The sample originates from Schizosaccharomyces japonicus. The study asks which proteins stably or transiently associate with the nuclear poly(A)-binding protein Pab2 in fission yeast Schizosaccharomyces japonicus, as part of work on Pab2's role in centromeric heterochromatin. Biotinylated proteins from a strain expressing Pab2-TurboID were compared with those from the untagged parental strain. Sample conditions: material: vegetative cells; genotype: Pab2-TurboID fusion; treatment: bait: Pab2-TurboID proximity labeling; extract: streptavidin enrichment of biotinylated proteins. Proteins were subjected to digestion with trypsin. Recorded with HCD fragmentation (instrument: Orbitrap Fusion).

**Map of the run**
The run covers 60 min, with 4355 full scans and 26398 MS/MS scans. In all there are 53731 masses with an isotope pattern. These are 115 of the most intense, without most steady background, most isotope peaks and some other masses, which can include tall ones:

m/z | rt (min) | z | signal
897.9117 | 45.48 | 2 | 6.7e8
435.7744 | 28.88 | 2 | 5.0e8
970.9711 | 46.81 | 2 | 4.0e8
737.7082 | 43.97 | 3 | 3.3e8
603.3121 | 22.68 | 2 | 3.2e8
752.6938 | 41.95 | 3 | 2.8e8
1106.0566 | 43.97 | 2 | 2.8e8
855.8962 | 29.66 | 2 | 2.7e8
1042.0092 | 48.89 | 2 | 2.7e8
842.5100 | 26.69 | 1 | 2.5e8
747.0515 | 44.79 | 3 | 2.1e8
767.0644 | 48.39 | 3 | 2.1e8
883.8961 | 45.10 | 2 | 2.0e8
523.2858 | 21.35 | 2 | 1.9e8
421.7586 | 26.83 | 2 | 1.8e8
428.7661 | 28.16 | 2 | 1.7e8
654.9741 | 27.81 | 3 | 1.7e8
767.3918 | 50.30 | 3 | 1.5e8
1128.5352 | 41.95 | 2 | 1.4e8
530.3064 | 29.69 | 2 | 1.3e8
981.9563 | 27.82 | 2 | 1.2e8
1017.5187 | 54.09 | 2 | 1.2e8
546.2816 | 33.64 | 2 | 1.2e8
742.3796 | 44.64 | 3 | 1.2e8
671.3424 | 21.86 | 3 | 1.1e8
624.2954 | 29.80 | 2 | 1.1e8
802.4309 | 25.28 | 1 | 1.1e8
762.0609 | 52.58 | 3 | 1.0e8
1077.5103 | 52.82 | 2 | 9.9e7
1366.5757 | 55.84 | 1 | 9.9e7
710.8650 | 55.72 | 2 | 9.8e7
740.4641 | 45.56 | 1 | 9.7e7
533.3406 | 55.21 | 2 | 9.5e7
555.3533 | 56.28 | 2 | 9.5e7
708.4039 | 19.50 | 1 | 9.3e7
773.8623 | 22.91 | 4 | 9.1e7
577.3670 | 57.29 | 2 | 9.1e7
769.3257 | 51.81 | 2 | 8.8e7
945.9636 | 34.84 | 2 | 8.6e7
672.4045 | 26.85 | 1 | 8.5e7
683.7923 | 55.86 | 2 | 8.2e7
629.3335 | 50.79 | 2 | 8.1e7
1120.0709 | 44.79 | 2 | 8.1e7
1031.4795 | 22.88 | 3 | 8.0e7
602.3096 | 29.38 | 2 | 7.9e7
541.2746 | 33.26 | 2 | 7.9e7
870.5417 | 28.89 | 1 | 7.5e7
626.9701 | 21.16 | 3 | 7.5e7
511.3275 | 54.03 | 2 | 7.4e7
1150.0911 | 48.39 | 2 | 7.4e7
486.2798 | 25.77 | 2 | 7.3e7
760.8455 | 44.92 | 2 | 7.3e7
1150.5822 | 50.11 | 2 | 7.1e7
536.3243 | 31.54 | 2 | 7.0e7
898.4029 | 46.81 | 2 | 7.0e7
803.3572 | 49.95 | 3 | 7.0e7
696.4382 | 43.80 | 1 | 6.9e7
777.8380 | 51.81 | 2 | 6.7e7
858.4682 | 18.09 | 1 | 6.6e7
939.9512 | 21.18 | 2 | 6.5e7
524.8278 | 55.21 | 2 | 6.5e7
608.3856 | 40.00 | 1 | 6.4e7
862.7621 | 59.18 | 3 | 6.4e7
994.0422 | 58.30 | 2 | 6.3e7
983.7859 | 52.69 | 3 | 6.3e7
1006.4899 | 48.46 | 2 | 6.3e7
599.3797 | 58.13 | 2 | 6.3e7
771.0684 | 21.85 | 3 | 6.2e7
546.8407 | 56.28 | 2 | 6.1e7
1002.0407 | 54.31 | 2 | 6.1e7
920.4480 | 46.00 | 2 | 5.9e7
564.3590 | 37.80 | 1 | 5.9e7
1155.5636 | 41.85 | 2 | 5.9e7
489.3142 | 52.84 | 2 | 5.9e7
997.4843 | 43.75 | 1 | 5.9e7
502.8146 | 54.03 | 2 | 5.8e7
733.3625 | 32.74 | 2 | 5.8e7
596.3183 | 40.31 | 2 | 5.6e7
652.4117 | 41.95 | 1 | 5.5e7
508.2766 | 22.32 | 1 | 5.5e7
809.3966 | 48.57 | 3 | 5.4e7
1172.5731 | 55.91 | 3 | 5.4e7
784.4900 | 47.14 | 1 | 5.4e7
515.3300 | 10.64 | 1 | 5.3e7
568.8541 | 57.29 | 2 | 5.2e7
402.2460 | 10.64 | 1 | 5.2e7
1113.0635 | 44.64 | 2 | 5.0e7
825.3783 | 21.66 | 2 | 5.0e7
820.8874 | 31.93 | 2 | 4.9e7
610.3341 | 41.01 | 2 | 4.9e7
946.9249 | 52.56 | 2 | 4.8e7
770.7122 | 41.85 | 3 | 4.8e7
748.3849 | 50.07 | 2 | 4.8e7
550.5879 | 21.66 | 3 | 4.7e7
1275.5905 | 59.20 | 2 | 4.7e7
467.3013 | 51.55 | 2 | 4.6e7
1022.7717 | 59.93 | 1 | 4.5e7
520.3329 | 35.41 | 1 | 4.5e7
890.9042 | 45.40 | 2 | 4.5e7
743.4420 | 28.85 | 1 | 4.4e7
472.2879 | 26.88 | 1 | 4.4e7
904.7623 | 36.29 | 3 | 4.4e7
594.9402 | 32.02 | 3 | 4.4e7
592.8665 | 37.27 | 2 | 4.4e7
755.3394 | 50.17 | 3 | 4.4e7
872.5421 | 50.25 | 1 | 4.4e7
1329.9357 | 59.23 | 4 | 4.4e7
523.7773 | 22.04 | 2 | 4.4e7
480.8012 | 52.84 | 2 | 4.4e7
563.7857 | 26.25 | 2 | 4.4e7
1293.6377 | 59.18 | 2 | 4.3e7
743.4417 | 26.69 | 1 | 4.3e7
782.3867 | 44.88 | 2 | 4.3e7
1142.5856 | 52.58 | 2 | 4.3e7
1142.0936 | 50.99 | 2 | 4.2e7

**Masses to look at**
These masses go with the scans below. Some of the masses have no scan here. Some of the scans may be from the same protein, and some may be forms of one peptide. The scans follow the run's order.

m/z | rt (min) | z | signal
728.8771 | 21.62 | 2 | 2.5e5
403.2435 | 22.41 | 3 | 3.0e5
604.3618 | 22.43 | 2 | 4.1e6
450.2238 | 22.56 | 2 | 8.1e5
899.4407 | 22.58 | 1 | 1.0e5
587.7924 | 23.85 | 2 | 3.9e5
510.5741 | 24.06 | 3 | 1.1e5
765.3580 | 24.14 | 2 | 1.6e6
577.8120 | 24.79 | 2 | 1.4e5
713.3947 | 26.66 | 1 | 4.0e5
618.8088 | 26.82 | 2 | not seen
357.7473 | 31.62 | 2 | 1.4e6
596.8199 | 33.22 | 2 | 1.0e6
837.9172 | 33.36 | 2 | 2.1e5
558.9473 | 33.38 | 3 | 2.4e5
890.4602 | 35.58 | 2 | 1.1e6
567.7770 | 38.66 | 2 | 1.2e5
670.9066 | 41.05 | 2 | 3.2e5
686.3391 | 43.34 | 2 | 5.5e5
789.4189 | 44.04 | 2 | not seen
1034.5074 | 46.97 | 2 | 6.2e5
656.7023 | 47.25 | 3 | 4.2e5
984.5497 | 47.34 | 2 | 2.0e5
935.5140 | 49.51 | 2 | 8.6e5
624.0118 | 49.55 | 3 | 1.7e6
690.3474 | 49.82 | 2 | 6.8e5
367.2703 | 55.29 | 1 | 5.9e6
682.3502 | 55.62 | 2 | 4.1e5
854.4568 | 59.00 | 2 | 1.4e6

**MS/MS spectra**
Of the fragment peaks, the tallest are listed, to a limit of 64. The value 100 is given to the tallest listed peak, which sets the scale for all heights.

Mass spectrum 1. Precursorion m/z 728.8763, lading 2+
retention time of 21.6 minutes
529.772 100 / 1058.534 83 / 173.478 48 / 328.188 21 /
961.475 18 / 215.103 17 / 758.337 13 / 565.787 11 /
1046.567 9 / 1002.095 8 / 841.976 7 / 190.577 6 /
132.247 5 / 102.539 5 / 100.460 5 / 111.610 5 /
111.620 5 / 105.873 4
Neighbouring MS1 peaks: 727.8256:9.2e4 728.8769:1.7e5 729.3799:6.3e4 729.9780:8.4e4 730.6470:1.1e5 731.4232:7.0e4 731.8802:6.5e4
Annotation: 961.475 [y9+], 1058.534 [y10+], 529.772 [y10++], 215.103 [b2+], 328.188 [b3+]
Ranking:
* DVLAPPSTC[+57.0215]SKPGK - probable

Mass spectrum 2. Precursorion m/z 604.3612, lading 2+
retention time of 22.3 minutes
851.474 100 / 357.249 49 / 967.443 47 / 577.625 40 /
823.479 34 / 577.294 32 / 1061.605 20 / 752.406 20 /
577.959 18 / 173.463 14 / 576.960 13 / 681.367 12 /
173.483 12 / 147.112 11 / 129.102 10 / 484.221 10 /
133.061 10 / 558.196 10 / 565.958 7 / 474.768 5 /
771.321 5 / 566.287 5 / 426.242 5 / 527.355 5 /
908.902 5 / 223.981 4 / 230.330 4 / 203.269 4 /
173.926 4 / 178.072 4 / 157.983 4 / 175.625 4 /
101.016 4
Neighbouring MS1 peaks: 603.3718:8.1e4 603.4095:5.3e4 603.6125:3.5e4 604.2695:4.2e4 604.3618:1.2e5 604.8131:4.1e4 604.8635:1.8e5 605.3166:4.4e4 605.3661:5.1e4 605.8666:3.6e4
Annotation: 147.112 [y1+], 357.249 [y3+], 527.355 [y5+], 681.367 [b6+], 752.406 [b7+], 851.474 [b8+], 426.242 [b8++], 474.768 [b9++], 1061.605 [b10+], 129.102 [y1-H2O+], 823.479 [a8+]
Ranking:
* RPAQVEAVPLK - confident

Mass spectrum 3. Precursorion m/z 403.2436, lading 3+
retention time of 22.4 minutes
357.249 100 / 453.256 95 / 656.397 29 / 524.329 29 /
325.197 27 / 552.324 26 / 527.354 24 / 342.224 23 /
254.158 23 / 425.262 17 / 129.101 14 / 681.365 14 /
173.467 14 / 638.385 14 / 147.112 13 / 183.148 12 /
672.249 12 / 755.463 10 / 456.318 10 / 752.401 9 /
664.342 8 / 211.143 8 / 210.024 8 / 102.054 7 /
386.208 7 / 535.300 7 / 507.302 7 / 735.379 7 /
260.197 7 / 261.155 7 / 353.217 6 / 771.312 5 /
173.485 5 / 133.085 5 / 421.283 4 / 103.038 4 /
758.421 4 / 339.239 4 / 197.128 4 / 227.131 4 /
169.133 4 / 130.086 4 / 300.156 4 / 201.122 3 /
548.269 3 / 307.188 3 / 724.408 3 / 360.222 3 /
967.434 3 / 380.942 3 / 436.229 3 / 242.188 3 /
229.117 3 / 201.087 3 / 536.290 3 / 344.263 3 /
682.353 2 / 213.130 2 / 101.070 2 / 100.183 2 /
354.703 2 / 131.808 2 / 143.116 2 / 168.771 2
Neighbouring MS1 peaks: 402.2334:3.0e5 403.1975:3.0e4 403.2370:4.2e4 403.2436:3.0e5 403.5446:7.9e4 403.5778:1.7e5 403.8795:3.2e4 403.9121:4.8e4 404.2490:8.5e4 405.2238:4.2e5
Same neutral mass as scan 2, in a different charge state and at about the same time. Shared peaks include that scan's b6+, b7+, y1+, y3+ and y5+.
Annotation: 147.112 [y1+], 260.197 [y2+], 357.249 [y3+], 456.318 [y4+], 527.354 [y5+], 656.397 [y6+], 755.463 [y7+], 254.158 [b2+], 325.197 [b3+], 453.256 [b4+], 227.131 [b4++], 552.324 [b5+], 681.365 [b6+], 752.401 [b7+], 129.101 [y1-H2O+], 130.086 [y1-NH3+], 242.188 [y2-H2O+], 339.239 [y3-H2O+], 638.385 [y6-H2O+], 307.188 [b3-H2O+], 436.229 [b4-NH3+], 535.300 [b5-NH3+], 664.342 [b6-NH3+], 735.379 [b7-NH3+], 425.262 [a4+], 524.329 [a5+], 724.408 [a7+], 169.133 [internal VP-CO], 183.148 [internal PL-CO], 197.128 [internal VP], 201.087 [internal EA], 201.122 [internal VE-CO], 211.143 [internal PL], 229.117 [internal VE], 300.156 [internal VEA], 101.070 [imm. Q], 102.054 [imm. E]
Ranking:
* RPAQVEAVPLK - confident

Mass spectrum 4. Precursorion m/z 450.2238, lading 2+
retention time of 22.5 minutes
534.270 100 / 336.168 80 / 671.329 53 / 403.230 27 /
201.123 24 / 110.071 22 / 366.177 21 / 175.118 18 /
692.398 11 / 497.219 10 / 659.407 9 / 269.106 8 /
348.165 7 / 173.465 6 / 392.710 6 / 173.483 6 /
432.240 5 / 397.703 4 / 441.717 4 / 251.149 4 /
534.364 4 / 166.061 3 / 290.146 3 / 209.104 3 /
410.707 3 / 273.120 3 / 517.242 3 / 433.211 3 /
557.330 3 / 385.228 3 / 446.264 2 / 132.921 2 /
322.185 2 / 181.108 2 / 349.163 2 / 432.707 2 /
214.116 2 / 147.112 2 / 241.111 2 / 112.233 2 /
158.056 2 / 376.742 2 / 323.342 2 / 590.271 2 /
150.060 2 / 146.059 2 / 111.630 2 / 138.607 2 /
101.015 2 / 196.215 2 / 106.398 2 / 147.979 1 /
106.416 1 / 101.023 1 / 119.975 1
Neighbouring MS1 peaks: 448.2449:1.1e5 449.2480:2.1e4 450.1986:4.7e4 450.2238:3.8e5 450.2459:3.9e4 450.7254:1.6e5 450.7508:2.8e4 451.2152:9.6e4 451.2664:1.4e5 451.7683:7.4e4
Annotation: 175.118 [y1+], 290.146 [y2+], 403.230 [y3+], 534.270 [y4+], 671.329 [y5+], 336.168 [y5++], 392.710 [y6++], 366.177 [b3+], 497.219 [b4+], 273.120 [y2-NH3+], 517.242 [y4-NH3+], 348.165 [b3-H2O+], 201.123 [a2+], 241.111 [internal HM-CO], 251.149 [internal IH], 269.106 [internal HM], 110.071 [imm. H]
Ranking:
* DIHMIDR - confident

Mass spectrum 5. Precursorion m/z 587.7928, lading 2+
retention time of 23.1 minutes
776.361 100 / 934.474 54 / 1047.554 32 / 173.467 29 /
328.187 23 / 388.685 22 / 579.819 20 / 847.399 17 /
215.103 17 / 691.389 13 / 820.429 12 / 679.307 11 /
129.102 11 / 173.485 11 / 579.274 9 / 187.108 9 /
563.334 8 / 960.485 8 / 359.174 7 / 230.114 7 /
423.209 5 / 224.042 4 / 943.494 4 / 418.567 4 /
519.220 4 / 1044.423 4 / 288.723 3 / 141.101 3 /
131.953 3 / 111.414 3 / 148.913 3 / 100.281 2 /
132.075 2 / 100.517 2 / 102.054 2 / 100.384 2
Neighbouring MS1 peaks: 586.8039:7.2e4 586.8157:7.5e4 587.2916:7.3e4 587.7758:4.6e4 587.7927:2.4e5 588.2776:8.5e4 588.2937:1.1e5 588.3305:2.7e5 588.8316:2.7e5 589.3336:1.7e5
Against scan 1, the neutral mass is about 282.17 Da lighter. Shared peaks include scan 1's b2+ and b3+. Shifted by that mass, divided by the ion's charge: scan 1's y9+ to 679.307 (y6+ here), y10+ to 776.361 (y7+ here), y10++ to 388.685 (y7++ here).
Annotation: 679.307 [y6+], 776.361 [y7+], 388.685 [y7++], 847.399 [y8+], 960.485 [y9+], 215.103 [b2+], 328.187 [b3+], 129.102 [y1-H2O+], 187.108 [a2+]
Ranking:
* DVLAPPSTC[+57.0215]SK - probable

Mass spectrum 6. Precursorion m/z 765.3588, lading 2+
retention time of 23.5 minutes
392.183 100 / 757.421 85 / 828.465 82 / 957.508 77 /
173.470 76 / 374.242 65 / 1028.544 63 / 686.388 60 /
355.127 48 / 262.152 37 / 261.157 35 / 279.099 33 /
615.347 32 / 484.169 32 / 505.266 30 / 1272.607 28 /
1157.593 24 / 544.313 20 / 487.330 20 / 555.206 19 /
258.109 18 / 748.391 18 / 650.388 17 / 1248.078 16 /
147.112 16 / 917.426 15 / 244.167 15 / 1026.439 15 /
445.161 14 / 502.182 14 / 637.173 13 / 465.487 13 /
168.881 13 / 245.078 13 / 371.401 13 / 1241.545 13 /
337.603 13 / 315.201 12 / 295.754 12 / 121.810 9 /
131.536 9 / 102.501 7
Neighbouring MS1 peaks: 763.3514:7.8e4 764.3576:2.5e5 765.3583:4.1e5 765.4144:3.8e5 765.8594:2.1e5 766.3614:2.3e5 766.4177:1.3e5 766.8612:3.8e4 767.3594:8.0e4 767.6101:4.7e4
Annotation: 147.112 [y1+], 244.167 [y2+], 315.201 [y3+], 544.313 [y6+], 615.347 [y7+], 686.388 [y8+], 757.421 [y9+], 828.465 [y10+], 957.508 [y11+], 1028.544 [y12+], 1157.593 [y13+], 1272.607 [y14+], 258.109 [b2+], 502.182 [b4+], 355.127 [b3-H2O+], 484.169 [b4-H2O+], 555.206 [b5-H2O+], 245.078 [internal DE], 445.161 [internal DEAE]
Ranking:
* EQDEAEAAAASAAAPK - confident

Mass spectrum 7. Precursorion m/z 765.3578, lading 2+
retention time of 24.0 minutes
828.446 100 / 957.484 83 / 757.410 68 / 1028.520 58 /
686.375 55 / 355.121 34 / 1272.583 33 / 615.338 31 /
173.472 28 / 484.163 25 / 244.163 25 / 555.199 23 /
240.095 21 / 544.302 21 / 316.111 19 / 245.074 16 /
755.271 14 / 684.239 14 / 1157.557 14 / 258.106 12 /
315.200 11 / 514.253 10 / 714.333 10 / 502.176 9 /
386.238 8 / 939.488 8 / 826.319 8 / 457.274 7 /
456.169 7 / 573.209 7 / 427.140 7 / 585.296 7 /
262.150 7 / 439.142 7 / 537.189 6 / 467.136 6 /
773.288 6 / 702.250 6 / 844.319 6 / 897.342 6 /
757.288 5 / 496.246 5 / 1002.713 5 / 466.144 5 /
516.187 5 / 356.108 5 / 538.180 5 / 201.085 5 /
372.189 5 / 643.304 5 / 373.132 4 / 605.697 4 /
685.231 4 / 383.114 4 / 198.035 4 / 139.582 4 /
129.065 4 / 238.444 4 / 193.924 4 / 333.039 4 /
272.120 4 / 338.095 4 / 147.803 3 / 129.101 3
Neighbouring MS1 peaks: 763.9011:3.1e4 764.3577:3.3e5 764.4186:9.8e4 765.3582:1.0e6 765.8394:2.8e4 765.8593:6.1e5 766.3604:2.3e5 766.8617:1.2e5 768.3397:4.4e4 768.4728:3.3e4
The same precursor as scan 6. The peaks in common include that scan's y2+, y3+, y6+, y7+, y8+, y9+, y10+ and y14+.
Annotation: 244.163 [y2+], 315.200 [y3+], 386.238 [y4+], 457.274 [y5+], 544.302 [y6+], 615.338 [y7+], 686.375 [y8+], 757.410 [y9+], 828.446 [y10+], 957.484 [y11+], 1028.520 [y12+], 1157.557 [y13+], 1272.583 [y14+], 258.106 [b2+], 373.132 [b3+], 502.176 [b4+], 573.209 [b5+], 702.250 [b6+], 773.288 [b7+], 844.319 [b8+], 129.101 [y1-H2O+], 939.488 [y11-H2O+], 240.095 [b2-H2O+], 355.121 [b3-H2O+], 356.108 [b3-NH3+], 484.163 [b4-H2O+], 555.199 [b5-H2O+], 684.239 [b6-H2O+], 685.231 [b6-NH3+], 755.271 [b7-H2O+], 826.319 [b8-H2O+], 897.342 [b9-H2O+], 201.085 [internal EA], 245.074 [internal DE], 272.120 [internal AEA], 316.111 [internal DEA]
Ranking:
* EQDEAEAAAASAAAPK - confident

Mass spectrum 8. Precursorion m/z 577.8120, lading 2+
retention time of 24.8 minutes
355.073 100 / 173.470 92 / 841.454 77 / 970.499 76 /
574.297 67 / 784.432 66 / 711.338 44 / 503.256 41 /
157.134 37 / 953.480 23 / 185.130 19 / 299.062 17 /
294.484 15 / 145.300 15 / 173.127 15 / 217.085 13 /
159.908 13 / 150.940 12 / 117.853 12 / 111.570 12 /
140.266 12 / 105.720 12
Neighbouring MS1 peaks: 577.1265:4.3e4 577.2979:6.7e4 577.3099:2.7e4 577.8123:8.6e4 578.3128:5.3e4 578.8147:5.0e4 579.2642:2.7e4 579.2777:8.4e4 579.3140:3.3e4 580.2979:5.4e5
Annotation: 503.256 [y4+], 574.297 [y5+], 784.432 [y7+], 841.454 [y8+], 970.499 [y9+], 185.130 [b2+], 953.480 [y9-NH3+], 157.134 [a2+]
Ranking:
* AIEGPIAEQAR - confident

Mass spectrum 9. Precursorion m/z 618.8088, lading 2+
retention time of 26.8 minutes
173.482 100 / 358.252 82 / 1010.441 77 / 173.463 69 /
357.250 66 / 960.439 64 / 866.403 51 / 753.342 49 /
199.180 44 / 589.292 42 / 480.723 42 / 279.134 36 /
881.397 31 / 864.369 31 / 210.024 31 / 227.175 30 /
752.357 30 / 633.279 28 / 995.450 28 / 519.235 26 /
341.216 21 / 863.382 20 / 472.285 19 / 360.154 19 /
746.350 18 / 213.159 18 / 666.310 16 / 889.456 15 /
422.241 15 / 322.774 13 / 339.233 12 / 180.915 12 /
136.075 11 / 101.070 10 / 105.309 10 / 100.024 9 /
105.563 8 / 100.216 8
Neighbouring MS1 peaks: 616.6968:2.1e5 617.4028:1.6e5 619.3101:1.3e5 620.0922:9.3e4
Annotation: 422.241 [y3+], 666.310 [y5+], 753.342 [y6+], 881.397 [y7+], 1010.441 [y8+], 227.175 [b2+], 863.382 [y7-H2O+], 864.369 [y7-NH3+], 199.180 [a2+], 101.070 [imm. Q]
Ranking:
* LLEQSEDFQK - confident

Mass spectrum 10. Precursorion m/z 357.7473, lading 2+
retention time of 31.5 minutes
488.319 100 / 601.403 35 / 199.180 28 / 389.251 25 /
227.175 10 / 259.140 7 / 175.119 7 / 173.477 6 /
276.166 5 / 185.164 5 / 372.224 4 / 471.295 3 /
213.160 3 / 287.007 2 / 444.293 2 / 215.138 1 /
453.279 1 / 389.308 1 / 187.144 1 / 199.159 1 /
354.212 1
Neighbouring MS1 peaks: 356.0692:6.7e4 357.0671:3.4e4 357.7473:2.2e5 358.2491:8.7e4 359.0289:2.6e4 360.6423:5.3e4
Annotation: none made
Ranking: no reliable match

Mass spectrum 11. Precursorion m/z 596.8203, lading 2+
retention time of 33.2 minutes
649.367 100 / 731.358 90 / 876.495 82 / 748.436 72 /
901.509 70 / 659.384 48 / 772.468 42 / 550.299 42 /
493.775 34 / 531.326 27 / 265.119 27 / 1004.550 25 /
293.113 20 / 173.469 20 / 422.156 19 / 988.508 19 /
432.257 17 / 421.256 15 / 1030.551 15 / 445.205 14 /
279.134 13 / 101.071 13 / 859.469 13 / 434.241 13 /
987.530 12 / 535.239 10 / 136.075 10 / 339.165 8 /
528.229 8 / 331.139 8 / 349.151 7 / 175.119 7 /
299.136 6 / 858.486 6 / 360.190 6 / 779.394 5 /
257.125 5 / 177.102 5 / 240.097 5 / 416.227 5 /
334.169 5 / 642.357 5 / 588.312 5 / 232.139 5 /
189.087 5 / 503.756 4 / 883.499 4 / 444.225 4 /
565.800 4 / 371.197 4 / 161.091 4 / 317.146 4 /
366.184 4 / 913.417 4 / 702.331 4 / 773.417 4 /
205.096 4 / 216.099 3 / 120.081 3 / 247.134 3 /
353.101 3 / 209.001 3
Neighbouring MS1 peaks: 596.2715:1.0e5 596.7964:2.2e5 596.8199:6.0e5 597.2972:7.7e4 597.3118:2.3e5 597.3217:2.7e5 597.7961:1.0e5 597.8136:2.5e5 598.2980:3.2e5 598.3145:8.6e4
Annotation: 175.119 [y1+], 421.256 [y3+], 550.299 [y4+], 649.367 [y5+], 748.436 [y6+], 876.495 [y7+], 1004.550 [y8+], 189.087 [b2+], 317.146 [b3+], 445.205 [b4+], 858.486 [y7-H2O+], 859.469 [y7-NH3+], 987.530 [y8-NH3+], 493.775 [y8-H2O++], 299.136 [b3-H2O+], 161.091 [a2+], 588.312 [precursor-NH3++], 216.099 [internal SQ], 257.125 [internal QQ], 101.071 [imm. Q], 120.081 [imm. F]
Ranking:
* TSQQVVEFVR - confident
Likely interfering peptide: YEELQVTVGR, 2+, precursor 597.31. Ions: 232.139 [y2+], 293.113 [b2+], 422.156 [b3+], 432.257 [y4+], 531.326 [y5+], 535.239 [b4+], 659.384 [y6+], 772.468 [y7+], 901.509 [y8+], 1030.551 [y9+]

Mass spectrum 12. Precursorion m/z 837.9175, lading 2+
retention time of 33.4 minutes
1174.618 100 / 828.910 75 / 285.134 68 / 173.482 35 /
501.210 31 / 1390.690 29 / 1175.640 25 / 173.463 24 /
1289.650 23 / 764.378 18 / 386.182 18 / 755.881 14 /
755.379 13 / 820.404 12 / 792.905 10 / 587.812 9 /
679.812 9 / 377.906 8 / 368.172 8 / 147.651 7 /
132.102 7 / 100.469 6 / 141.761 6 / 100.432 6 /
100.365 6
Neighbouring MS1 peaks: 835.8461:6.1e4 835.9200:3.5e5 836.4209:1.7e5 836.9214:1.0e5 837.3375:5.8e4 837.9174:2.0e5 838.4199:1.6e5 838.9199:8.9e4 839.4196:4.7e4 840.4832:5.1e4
Annotation: 1174.618 [y11+], 587.812 [y11++], 1289.650 [y12+], 1390.690 [y13+], 764.378 [y14++], 285.134 [b2+], 386.182 [b3+], 501.210 [b4+], 755.379 [y14-H2O++], 755.881 [y14-NH3++], 368.172 [b3-H2O+], 828.910 [precursor-H2O++]
Ranking:
* FHTDPSGC[+57.0215]TATVILR - probable

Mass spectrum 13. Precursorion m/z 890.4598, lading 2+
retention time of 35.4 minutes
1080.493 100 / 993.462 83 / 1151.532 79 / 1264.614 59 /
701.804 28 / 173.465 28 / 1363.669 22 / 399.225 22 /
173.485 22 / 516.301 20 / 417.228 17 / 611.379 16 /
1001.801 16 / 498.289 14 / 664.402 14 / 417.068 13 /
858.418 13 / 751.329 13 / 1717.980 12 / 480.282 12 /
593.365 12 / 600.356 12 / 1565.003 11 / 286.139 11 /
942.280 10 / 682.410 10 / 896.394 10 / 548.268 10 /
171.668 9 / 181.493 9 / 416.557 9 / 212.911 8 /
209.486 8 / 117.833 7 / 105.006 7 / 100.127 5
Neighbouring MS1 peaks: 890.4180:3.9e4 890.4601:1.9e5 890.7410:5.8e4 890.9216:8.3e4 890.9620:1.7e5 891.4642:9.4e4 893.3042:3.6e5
Annotation: 548.268 [y5+], 993.462 [y9+], 1080.493 [y10+], 1151.532 [y11+], 1264.614 [y12+], 1363.669 [y13+], 417.228 [b4+], 516.301 [b5+], 286.139 [b3-H2O+], 399.225 [b4-H2O+], 498.289 [b5-H2O+], 611.379 [b6-H2O+], 682.410 [b7-H2O+]
Ranking:
* TTTIVLASPNYAANESK - probable

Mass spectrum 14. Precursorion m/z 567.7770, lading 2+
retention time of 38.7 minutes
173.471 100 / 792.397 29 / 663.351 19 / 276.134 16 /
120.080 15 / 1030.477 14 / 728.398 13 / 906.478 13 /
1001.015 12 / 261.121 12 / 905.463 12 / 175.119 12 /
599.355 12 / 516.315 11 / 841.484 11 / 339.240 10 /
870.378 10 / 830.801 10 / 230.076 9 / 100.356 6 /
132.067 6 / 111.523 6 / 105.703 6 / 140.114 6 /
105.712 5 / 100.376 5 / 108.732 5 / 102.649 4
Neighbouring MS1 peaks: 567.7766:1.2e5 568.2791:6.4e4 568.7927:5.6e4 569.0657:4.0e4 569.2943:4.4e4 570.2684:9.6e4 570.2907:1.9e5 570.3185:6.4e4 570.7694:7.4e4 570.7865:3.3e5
Annotation: 175.119 [y1+], 516.315 [y4+], 663.351 [y5+], 792.397 [y6+], 905.463 [y7+], 230.076 [b2+], 599.355 [y5-CH4SO+], 728.398 [y6-CH4SO+], 841.484 [y7-CH4SO+]
Ranking:
* NDLEM[+15.9949]LVER - confident

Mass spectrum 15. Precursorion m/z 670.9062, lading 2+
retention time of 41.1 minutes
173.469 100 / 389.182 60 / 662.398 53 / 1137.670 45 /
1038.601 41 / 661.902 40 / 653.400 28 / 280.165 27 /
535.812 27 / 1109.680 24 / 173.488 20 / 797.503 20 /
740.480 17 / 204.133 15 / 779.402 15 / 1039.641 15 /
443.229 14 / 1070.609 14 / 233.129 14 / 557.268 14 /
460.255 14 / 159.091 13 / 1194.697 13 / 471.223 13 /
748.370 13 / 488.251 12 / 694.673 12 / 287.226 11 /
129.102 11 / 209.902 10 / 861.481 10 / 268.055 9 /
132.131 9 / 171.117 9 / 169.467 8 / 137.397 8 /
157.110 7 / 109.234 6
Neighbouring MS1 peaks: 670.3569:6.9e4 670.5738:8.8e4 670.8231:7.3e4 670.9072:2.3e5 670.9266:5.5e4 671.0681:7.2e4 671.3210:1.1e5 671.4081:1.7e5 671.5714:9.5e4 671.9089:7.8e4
Annotation: 204.133 [y2+], 861.481 [y9+], 740.480 [b6+], 797.503 [b7+], 1038.601 [b10+], 1137.670 [b11+], 1194.697 [b12+], 129.102 [y1-H2O+], 1070.609 [y11-NH3+], 535.812 [y11-NH3++], 1109.680 [a11+], 661.902 [precursor-H2O++], 662.398 [precursor-NH3++], 389.182 [internal FGPS]
Ranking:
* RPIILFGPSGVGK - confident

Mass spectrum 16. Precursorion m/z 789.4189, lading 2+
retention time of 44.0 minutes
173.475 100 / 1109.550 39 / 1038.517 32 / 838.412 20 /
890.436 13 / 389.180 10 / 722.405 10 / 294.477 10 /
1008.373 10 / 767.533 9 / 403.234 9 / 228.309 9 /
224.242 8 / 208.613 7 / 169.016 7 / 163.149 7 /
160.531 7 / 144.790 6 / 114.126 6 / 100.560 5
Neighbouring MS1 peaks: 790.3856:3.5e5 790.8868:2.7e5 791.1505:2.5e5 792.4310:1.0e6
Annotation: 838.412 [y7+], 1038.517 [y9+], 1109.550 [y10+]
Ranking:
* IAGNLASLTVNAYDR - possible

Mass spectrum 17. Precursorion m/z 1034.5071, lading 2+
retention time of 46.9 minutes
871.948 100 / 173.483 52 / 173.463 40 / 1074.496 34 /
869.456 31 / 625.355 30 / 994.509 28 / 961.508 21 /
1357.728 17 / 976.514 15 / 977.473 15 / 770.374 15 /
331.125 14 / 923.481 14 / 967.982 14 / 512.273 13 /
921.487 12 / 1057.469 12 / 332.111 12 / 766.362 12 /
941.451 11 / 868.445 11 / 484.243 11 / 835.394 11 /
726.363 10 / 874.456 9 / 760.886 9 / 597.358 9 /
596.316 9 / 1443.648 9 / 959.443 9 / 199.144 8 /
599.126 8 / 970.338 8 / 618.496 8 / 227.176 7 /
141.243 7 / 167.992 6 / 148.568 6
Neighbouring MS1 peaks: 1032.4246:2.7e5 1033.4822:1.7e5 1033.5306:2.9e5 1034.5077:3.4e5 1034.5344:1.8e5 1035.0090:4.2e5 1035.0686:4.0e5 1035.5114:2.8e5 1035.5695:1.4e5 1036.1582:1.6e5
Annotation: 1074.496 [y10+], 1443.648 [y14+], 199.144 [b2+], 512.273 [b5+], 625.355 [b6+], 923.481 [b9+], 994.509 [b10+], 331.125 [y3-H2O+], 332.111 [y3-NH3+], 959.443 [y9-H2O+], 1057.469 [y10-NH3+], 976.514 [b10-H2O+], 597.358 [a6+]
Ranking:
* VVESPLPSNAPAVESLENTD - probable

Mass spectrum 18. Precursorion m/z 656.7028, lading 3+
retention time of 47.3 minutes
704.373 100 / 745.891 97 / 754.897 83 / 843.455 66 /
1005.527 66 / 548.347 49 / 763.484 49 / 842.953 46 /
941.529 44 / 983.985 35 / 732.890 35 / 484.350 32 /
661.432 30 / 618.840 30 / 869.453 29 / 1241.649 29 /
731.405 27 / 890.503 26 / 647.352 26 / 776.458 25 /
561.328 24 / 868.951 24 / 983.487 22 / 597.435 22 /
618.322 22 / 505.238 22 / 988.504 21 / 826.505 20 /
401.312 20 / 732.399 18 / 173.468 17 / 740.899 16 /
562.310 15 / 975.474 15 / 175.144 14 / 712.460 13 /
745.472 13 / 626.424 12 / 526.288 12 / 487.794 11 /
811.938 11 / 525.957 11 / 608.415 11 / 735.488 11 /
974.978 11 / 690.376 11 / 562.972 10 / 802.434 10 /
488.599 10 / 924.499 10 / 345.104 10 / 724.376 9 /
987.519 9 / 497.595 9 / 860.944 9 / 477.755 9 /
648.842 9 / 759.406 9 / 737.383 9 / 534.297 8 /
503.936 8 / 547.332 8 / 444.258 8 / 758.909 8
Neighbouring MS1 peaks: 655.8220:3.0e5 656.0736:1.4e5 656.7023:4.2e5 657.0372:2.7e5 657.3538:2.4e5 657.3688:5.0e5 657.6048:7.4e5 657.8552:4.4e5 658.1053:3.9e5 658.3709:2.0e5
Annotation: 505.238 [y4+], 618.322 [y5+], 731.405 [y6+], 1241.649 [y11+], 758.909 [y13++], 842.953 [y15++], 759.406 [y13++ 13C], 843.455 [y15++ 13C]
Ranking:
* IGLPAFKPGEQVLISENR - probable

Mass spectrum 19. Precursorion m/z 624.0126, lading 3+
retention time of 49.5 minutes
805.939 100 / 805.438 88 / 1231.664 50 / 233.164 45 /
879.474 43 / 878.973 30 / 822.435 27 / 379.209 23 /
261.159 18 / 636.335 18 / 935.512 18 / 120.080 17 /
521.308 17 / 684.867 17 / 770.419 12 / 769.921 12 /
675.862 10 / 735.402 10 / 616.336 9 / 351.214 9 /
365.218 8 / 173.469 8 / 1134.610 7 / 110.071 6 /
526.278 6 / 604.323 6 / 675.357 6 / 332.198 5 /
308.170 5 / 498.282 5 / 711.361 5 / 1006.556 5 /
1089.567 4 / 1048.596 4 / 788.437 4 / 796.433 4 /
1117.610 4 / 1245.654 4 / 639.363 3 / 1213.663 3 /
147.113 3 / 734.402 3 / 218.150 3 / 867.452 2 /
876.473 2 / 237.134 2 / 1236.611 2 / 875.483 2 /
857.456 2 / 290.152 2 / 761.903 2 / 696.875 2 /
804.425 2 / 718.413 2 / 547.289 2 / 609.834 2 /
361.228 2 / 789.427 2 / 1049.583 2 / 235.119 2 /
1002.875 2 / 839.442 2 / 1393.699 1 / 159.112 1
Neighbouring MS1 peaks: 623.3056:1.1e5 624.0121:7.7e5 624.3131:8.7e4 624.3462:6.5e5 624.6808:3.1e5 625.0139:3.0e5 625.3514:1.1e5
Annotation: 147.113 [y1+], 218.150 [y2+], 365.218 [y3+], 521.308 [y5+], 636.335 [y6+], 735.402 [y7+], 822.435 [y8+], 1006.556 [y10+], 1134.610 [y12+], 1231.664 [y13+], 616.336 [y13++], 684.867 [y14++], 734.402 [y15++], 769.921 [y16++], 805.438 [y17++], 878.973 [y18++], 261.159 [b2+], 332.198 [b3+], 639.363 [b6+], 935.512 [b10+], 1048.596 [b11+], 675.357 [b14++], 804.425 [y8-H2O+], 1213.663 [y13-H2O+], 675.862 [y14-H2O++], 796.433 [y17-H2O++], 1117.610 [b12-H2O+], 233.164 [a2+], 235.119 [internal HP], 237.134 [internal VH], 290.152 [internal FAA], 308.170 [internal AVH], 379.209 [internal AAVH], 110.071 [imm. H], 120.080 [imm. F], 770.419 [y16++ 13C], 805.939 [y17++ 13C], 879.474 [y18++ 13C]
Ranking:
* LFAAVHPGAALSVDGVFAK - confident

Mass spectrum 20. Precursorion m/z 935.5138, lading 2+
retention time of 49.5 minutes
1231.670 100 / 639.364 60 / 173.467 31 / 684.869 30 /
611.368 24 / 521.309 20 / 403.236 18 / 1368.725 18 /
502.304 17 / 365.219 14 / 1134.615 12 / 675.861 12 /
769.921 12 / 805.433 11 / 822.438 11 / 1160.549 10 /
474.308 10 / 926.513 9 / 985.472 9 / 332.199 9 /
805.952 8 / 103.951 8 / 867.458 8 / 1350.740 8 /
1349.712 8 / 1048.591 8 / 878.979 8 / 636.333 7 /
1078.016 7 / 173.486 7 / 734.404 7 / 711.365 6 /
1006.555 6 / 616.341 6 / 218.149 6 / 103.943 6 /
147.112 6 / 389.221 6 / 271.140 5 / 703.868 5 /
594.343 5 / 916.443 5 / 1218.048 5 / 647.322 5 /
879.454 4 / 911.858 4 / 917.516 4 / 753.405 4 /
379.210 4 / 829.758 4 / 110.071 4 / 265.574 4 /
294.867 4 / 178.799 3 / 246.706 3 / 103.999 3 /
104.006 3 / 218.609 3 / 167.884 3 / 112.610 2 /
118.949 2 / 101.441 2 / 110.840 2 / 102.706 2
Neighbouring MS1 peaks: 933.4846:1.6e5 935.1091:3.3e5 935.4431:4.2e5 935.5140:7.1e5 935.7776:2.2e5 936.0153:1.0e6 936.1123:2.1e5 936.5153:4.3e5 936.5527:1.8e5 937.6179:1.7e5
Same neutral mass as scan 19, at another charge and at about the same time. The peaks in common include scan 19's y12+, y13+, y13++, y14++, y15++, y16++, y17++ and y18++.
Annotation: 147.112 [y1+], 218.149 [y2+], 365.219 [y3+], 521.309 [y5+], 636.333 [y6+], 822.438 [y8+], 1006.555 [y10+], 1134.615 [y12+], 1231.670 [y13+], 616.341 [y13++], 1368.725 [y14+], 684.869 [y14++], 734.404 [y15++], 769.921 [y16++], 805.433 [y17++], 878.979 [y18++], 332.199 [b3+], 403.236 [b4+], 502.304 [b5+], 639.364 [b6+], 1048.591 [b11+], 1349.712 [b14+], 703.868 [b15++], 753.405 [b16++], 1350.740 [y14-H2O+], 675.861 [y14-H2O++], 917.516 [b10-H2O+], 474.308 [a5+], 611.368 [a6+], 926.513 [precursor-H2O++], 379.210 [internal AAVH], 389.221 [internal FAAV], 110.071 [imm. H]
Ranking:
* LFAAVHPGAALSVDGVFAK - confident

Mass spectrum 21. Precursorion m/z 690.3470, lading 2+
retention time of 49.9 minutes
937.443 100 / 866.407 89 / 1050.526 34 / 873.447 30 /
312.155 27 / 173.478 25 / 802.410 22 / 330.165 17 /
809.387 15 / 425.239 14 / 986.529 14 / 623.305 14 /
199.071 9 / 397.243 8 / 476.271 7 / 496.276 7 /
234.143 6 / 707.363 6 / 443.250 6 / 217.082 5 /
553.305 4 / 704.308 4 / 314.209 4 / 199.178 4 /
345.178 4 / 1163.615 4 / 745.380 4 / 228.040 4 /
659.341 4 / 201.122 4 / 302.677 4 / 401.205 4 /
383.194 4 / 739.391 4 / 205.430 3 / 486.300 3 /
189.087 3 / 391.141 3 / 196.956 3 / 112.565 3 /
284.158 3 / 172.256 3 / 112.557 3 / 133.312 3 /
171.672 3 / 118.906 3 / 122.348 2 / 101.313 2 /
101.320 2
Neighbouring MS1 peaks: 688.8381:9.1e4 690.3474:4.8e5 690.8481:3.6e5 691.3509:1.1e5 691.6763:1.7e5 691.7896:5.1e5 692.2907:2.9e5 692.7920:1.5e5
Annotation: 234.143 [y2+], 476.271 [y4+], 623.305 [y5+], 809.387 [y6+], 866.407 [y7+], 937.443 [y8+], 1050.526 [y9+], 1163.615 [y10+], 217.082 [b2+], 330.165 [b3+], 443.250 [b4+], 345.178 [y3-H2O+], 802.410 [y7-CH4SO+], 873.447 [y8-CH4SO+], 986.529 [y9-CH4SO+], 199.071 [b2-H2O+], 312.155 [b3-H2O+], 425.239 [b4-H2O+], 496.276 [b5-H2O+], 189.087 [a2+], 201.122 [internal SL], 314.209 [internal SLL], 391.141 [internal GWM[+15.9949]]
Ranking:
* ESLLAGWM[+15.9949]IESK - probable

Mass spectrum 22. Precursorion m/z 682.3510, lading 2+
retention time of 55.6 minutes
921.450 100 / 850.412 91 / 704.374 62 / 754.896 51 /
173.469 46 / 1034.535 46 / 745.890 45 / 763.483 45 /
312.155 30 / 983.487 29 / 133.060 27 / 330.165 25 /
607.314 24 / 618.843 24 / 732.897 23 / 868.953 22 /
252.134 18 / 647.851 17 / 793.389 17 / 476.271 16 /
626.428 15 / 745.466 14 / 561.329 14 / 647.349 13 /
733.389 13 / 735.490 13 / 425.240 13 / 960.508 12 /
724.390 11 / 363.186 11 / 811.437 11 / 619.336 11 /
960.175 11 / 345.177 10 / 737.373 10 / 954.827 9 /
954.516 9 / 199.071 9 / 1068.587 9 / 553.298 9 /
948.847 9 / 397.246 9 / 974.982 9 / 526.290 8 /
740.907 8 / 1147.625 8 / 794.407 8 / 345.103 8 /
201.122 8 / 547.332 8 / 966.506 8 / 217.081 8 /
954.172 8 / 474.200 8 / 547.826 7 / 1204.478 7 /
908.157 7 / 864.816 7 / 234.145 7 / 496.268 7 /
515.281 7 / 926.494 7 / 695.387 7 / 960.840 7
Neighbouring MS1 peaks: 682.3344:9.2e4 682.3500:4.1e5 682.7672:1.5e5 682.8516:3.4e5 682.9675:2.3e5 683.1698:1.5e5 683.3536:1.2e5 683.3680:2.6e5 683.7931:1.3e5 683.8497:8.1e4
Relative to scan 21, this peptide measures about 15.99 Da lighter. Shared peaks include scan 21's b2+, b3+, y2+ and y4+. Moved by the same mass: scan 21's y5+ to 607.314, y6+ to 793.389, y7+ to 850.412, y8+ to 921.450, y9+ to 1034.535.
Annotation: 234.145 [y2+], 363.186 [y3+], 476.271 [y4+], 607.314 [y5+], 793.389 [y6+], 850.412 [y7+], 921.450 [y8+], 1034.535 [y9+], 1147.625 [y10+], 217.081 [b2+], 330.165 [b3+], 345.177 [y3-H2O+], 199.071 [b2-H2O+], 312.155 [b3-H2O+], 425.240 [b4-H2O+], 553.298 [b6-H2O+]
Ranking:
* ESLLAGWMIESK - confident

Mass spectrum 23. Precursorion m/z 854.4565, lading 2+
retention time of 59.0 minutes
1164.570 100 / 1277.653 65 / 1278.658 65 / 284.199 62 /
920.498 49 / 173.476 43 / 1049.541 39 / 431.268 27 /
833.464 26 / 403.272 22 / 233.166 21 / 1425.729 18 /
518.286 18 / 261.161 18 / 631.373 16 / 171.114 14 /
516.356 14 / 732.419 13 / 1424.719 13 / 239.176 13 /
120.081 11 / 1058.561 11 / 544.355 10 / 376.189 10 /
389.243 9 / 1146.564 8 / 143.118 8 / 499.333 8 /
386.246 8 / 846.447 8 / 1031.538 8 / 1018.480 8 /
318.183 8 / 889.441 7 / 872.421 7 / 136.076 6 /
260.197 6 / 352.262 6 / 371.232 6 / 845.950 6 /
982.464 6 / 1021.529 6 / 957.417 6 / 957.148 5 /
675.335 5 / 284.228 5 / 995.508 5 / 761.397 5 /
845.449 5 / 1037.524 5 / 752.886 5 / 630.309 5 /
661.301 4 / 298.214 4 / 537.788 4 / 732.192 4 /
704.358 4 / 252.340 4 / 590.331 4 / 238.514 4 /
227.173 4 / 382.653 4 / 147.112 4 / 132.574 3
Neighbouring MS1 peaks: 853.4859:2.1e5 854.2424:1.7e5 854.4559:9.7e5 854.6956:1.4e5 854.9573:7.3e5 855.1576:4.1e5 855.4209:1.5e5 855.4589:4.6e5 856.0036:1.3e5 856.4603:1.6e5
Annotation: 147.112 [y1+], 260.197 [y2+], 389.243 [y3+], 518.286 [y4+], 631.373 [y5+], 732.419 [y6+], 833.464 [y7+], 920.498 [y8+], 1049.541 [y9+], 1164.570 [y10+], 1277.653 [y11+], 1424.719 [y12+], 171.114 [b2+], 284.199 [b3+], 431.268 [b4+], 544.355 [b5+], 371.232 [y3-H2O+], 1031.538 [y9-H2O+], 1146.564 [y10-H2O+], 704.358 [y12-NH3++], 143.118 [a2+], 403.272 [a4+], 516.356 [a5+], 845.449 [precursor-H2O++], 845.950 [precursor-NH3++], 233.166 [internal LF-CO], 261.161 [internal LF], 376.189 [internal FLD], 120.081 [imm. F], 846.447 [precursor-NH3++ 13C], 1278.658 [y11+ 13C], 1425.729 [y12+ 13C]
Ranking:
* GLLFLDESTTLEEIK - confident

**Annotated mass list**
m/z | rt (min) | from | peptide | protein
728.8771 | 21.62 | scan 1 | DVLAPPSTC[+57.0215]SKPGK | dre2
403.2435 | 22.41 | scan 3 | RPAQVEAVPLK | dre2
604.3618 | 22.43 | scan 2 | RPAQVEAVPLK | dre2
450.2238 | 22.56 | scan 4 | DIHMIDR | dre2
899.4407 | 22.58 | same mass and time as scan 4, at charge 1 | DIHMIDR | dre2
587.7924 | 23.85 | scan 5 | DVLAPPSTC[+57.0215]SK | dre2
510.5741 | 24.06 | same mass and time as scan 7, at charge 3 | EQDEAEAAAASAAAPK | dre2
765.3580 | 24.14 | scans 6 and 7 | EQDEAEAAAASAAAPK | dre2
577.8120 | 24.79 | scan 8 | AIEGPIAEQAR | mts4
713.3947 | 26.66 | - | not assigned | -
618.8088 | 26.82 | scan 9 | LLEQSEDFQK | ptc3
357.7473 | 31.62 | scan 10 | not assigned | -
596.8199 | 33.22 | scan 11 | TSQQVVEFVR | ptc3
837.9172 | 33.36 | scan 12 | FHTDPSGC[+57.0215]TATVILR | ptc3
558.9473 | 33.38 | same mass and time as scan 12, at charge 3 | FHTDPSGC[+57.0215]TATVILR | ptc3
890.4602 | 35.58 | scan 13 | TTTIVLASPNYAANESK | dre2
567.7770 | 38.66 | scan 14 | NDLEM[+15.9949]LVER | mts4
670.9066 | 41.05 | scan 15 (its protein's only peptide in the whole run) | RPIILFGPSGVGK | guk1 (rests on one peptide)
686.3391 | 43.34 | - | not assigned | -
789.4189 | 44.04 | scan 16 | IAGNLASLTVNAYDR (uncertain) | dre2, if the peptide is right
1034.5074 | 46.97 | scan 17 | VVESPLPSNAPAVESLENTD | ptc3
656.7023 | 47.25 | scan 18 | IGLPAFKPGEQVLISENR | dre2
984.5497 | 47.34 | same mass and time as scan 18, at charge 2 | IGLPAFKPGEQVLISENR | dre2
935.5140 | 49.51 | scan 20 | LFAAVHPGAALSVDGVFAK | dre2
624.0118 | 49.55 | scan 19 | LFAAVHPGAALSVDGVFAK | dre2
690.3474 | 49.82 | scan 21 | ESLLAGWM[+15.9949]IESK | dre2
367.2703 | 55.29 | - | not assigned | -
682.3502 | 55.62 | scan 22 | ESLLAGWMIESK | dre2
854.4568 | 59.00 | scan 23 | GLLFLDESTTLEEIK | dre2

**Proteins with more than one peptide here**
- Scans 1, 2, 3, 4, 5, 6, 7, 13, 18, 19, 20, 21, 22 and 23: 10 peptides of Fe-S cluster assembly protein dre2 (dre2, B6JVP0). These scans cover residues 2-18, 38-44, 60-74, 80-98, 107-118, 125-135, 199-212, 225-240 and 282-299 of its 309 residues. Scan 16 may belong here too.
- Scans 8 and 14: 2 peptides of 26S proteasome regulatory subunit RPN1 (mts4, B6K4S6). These scans cover residues 53-61 and 579-589 of its 889 residues.
- Scans 9, 11, 12 and 17: 4 peptides of protein-serine/threonine phosphatase (ptc3, B6K5C3). These scans cover residues 80-89, 113-127, 237-246 and 395-414 of its 414 residues.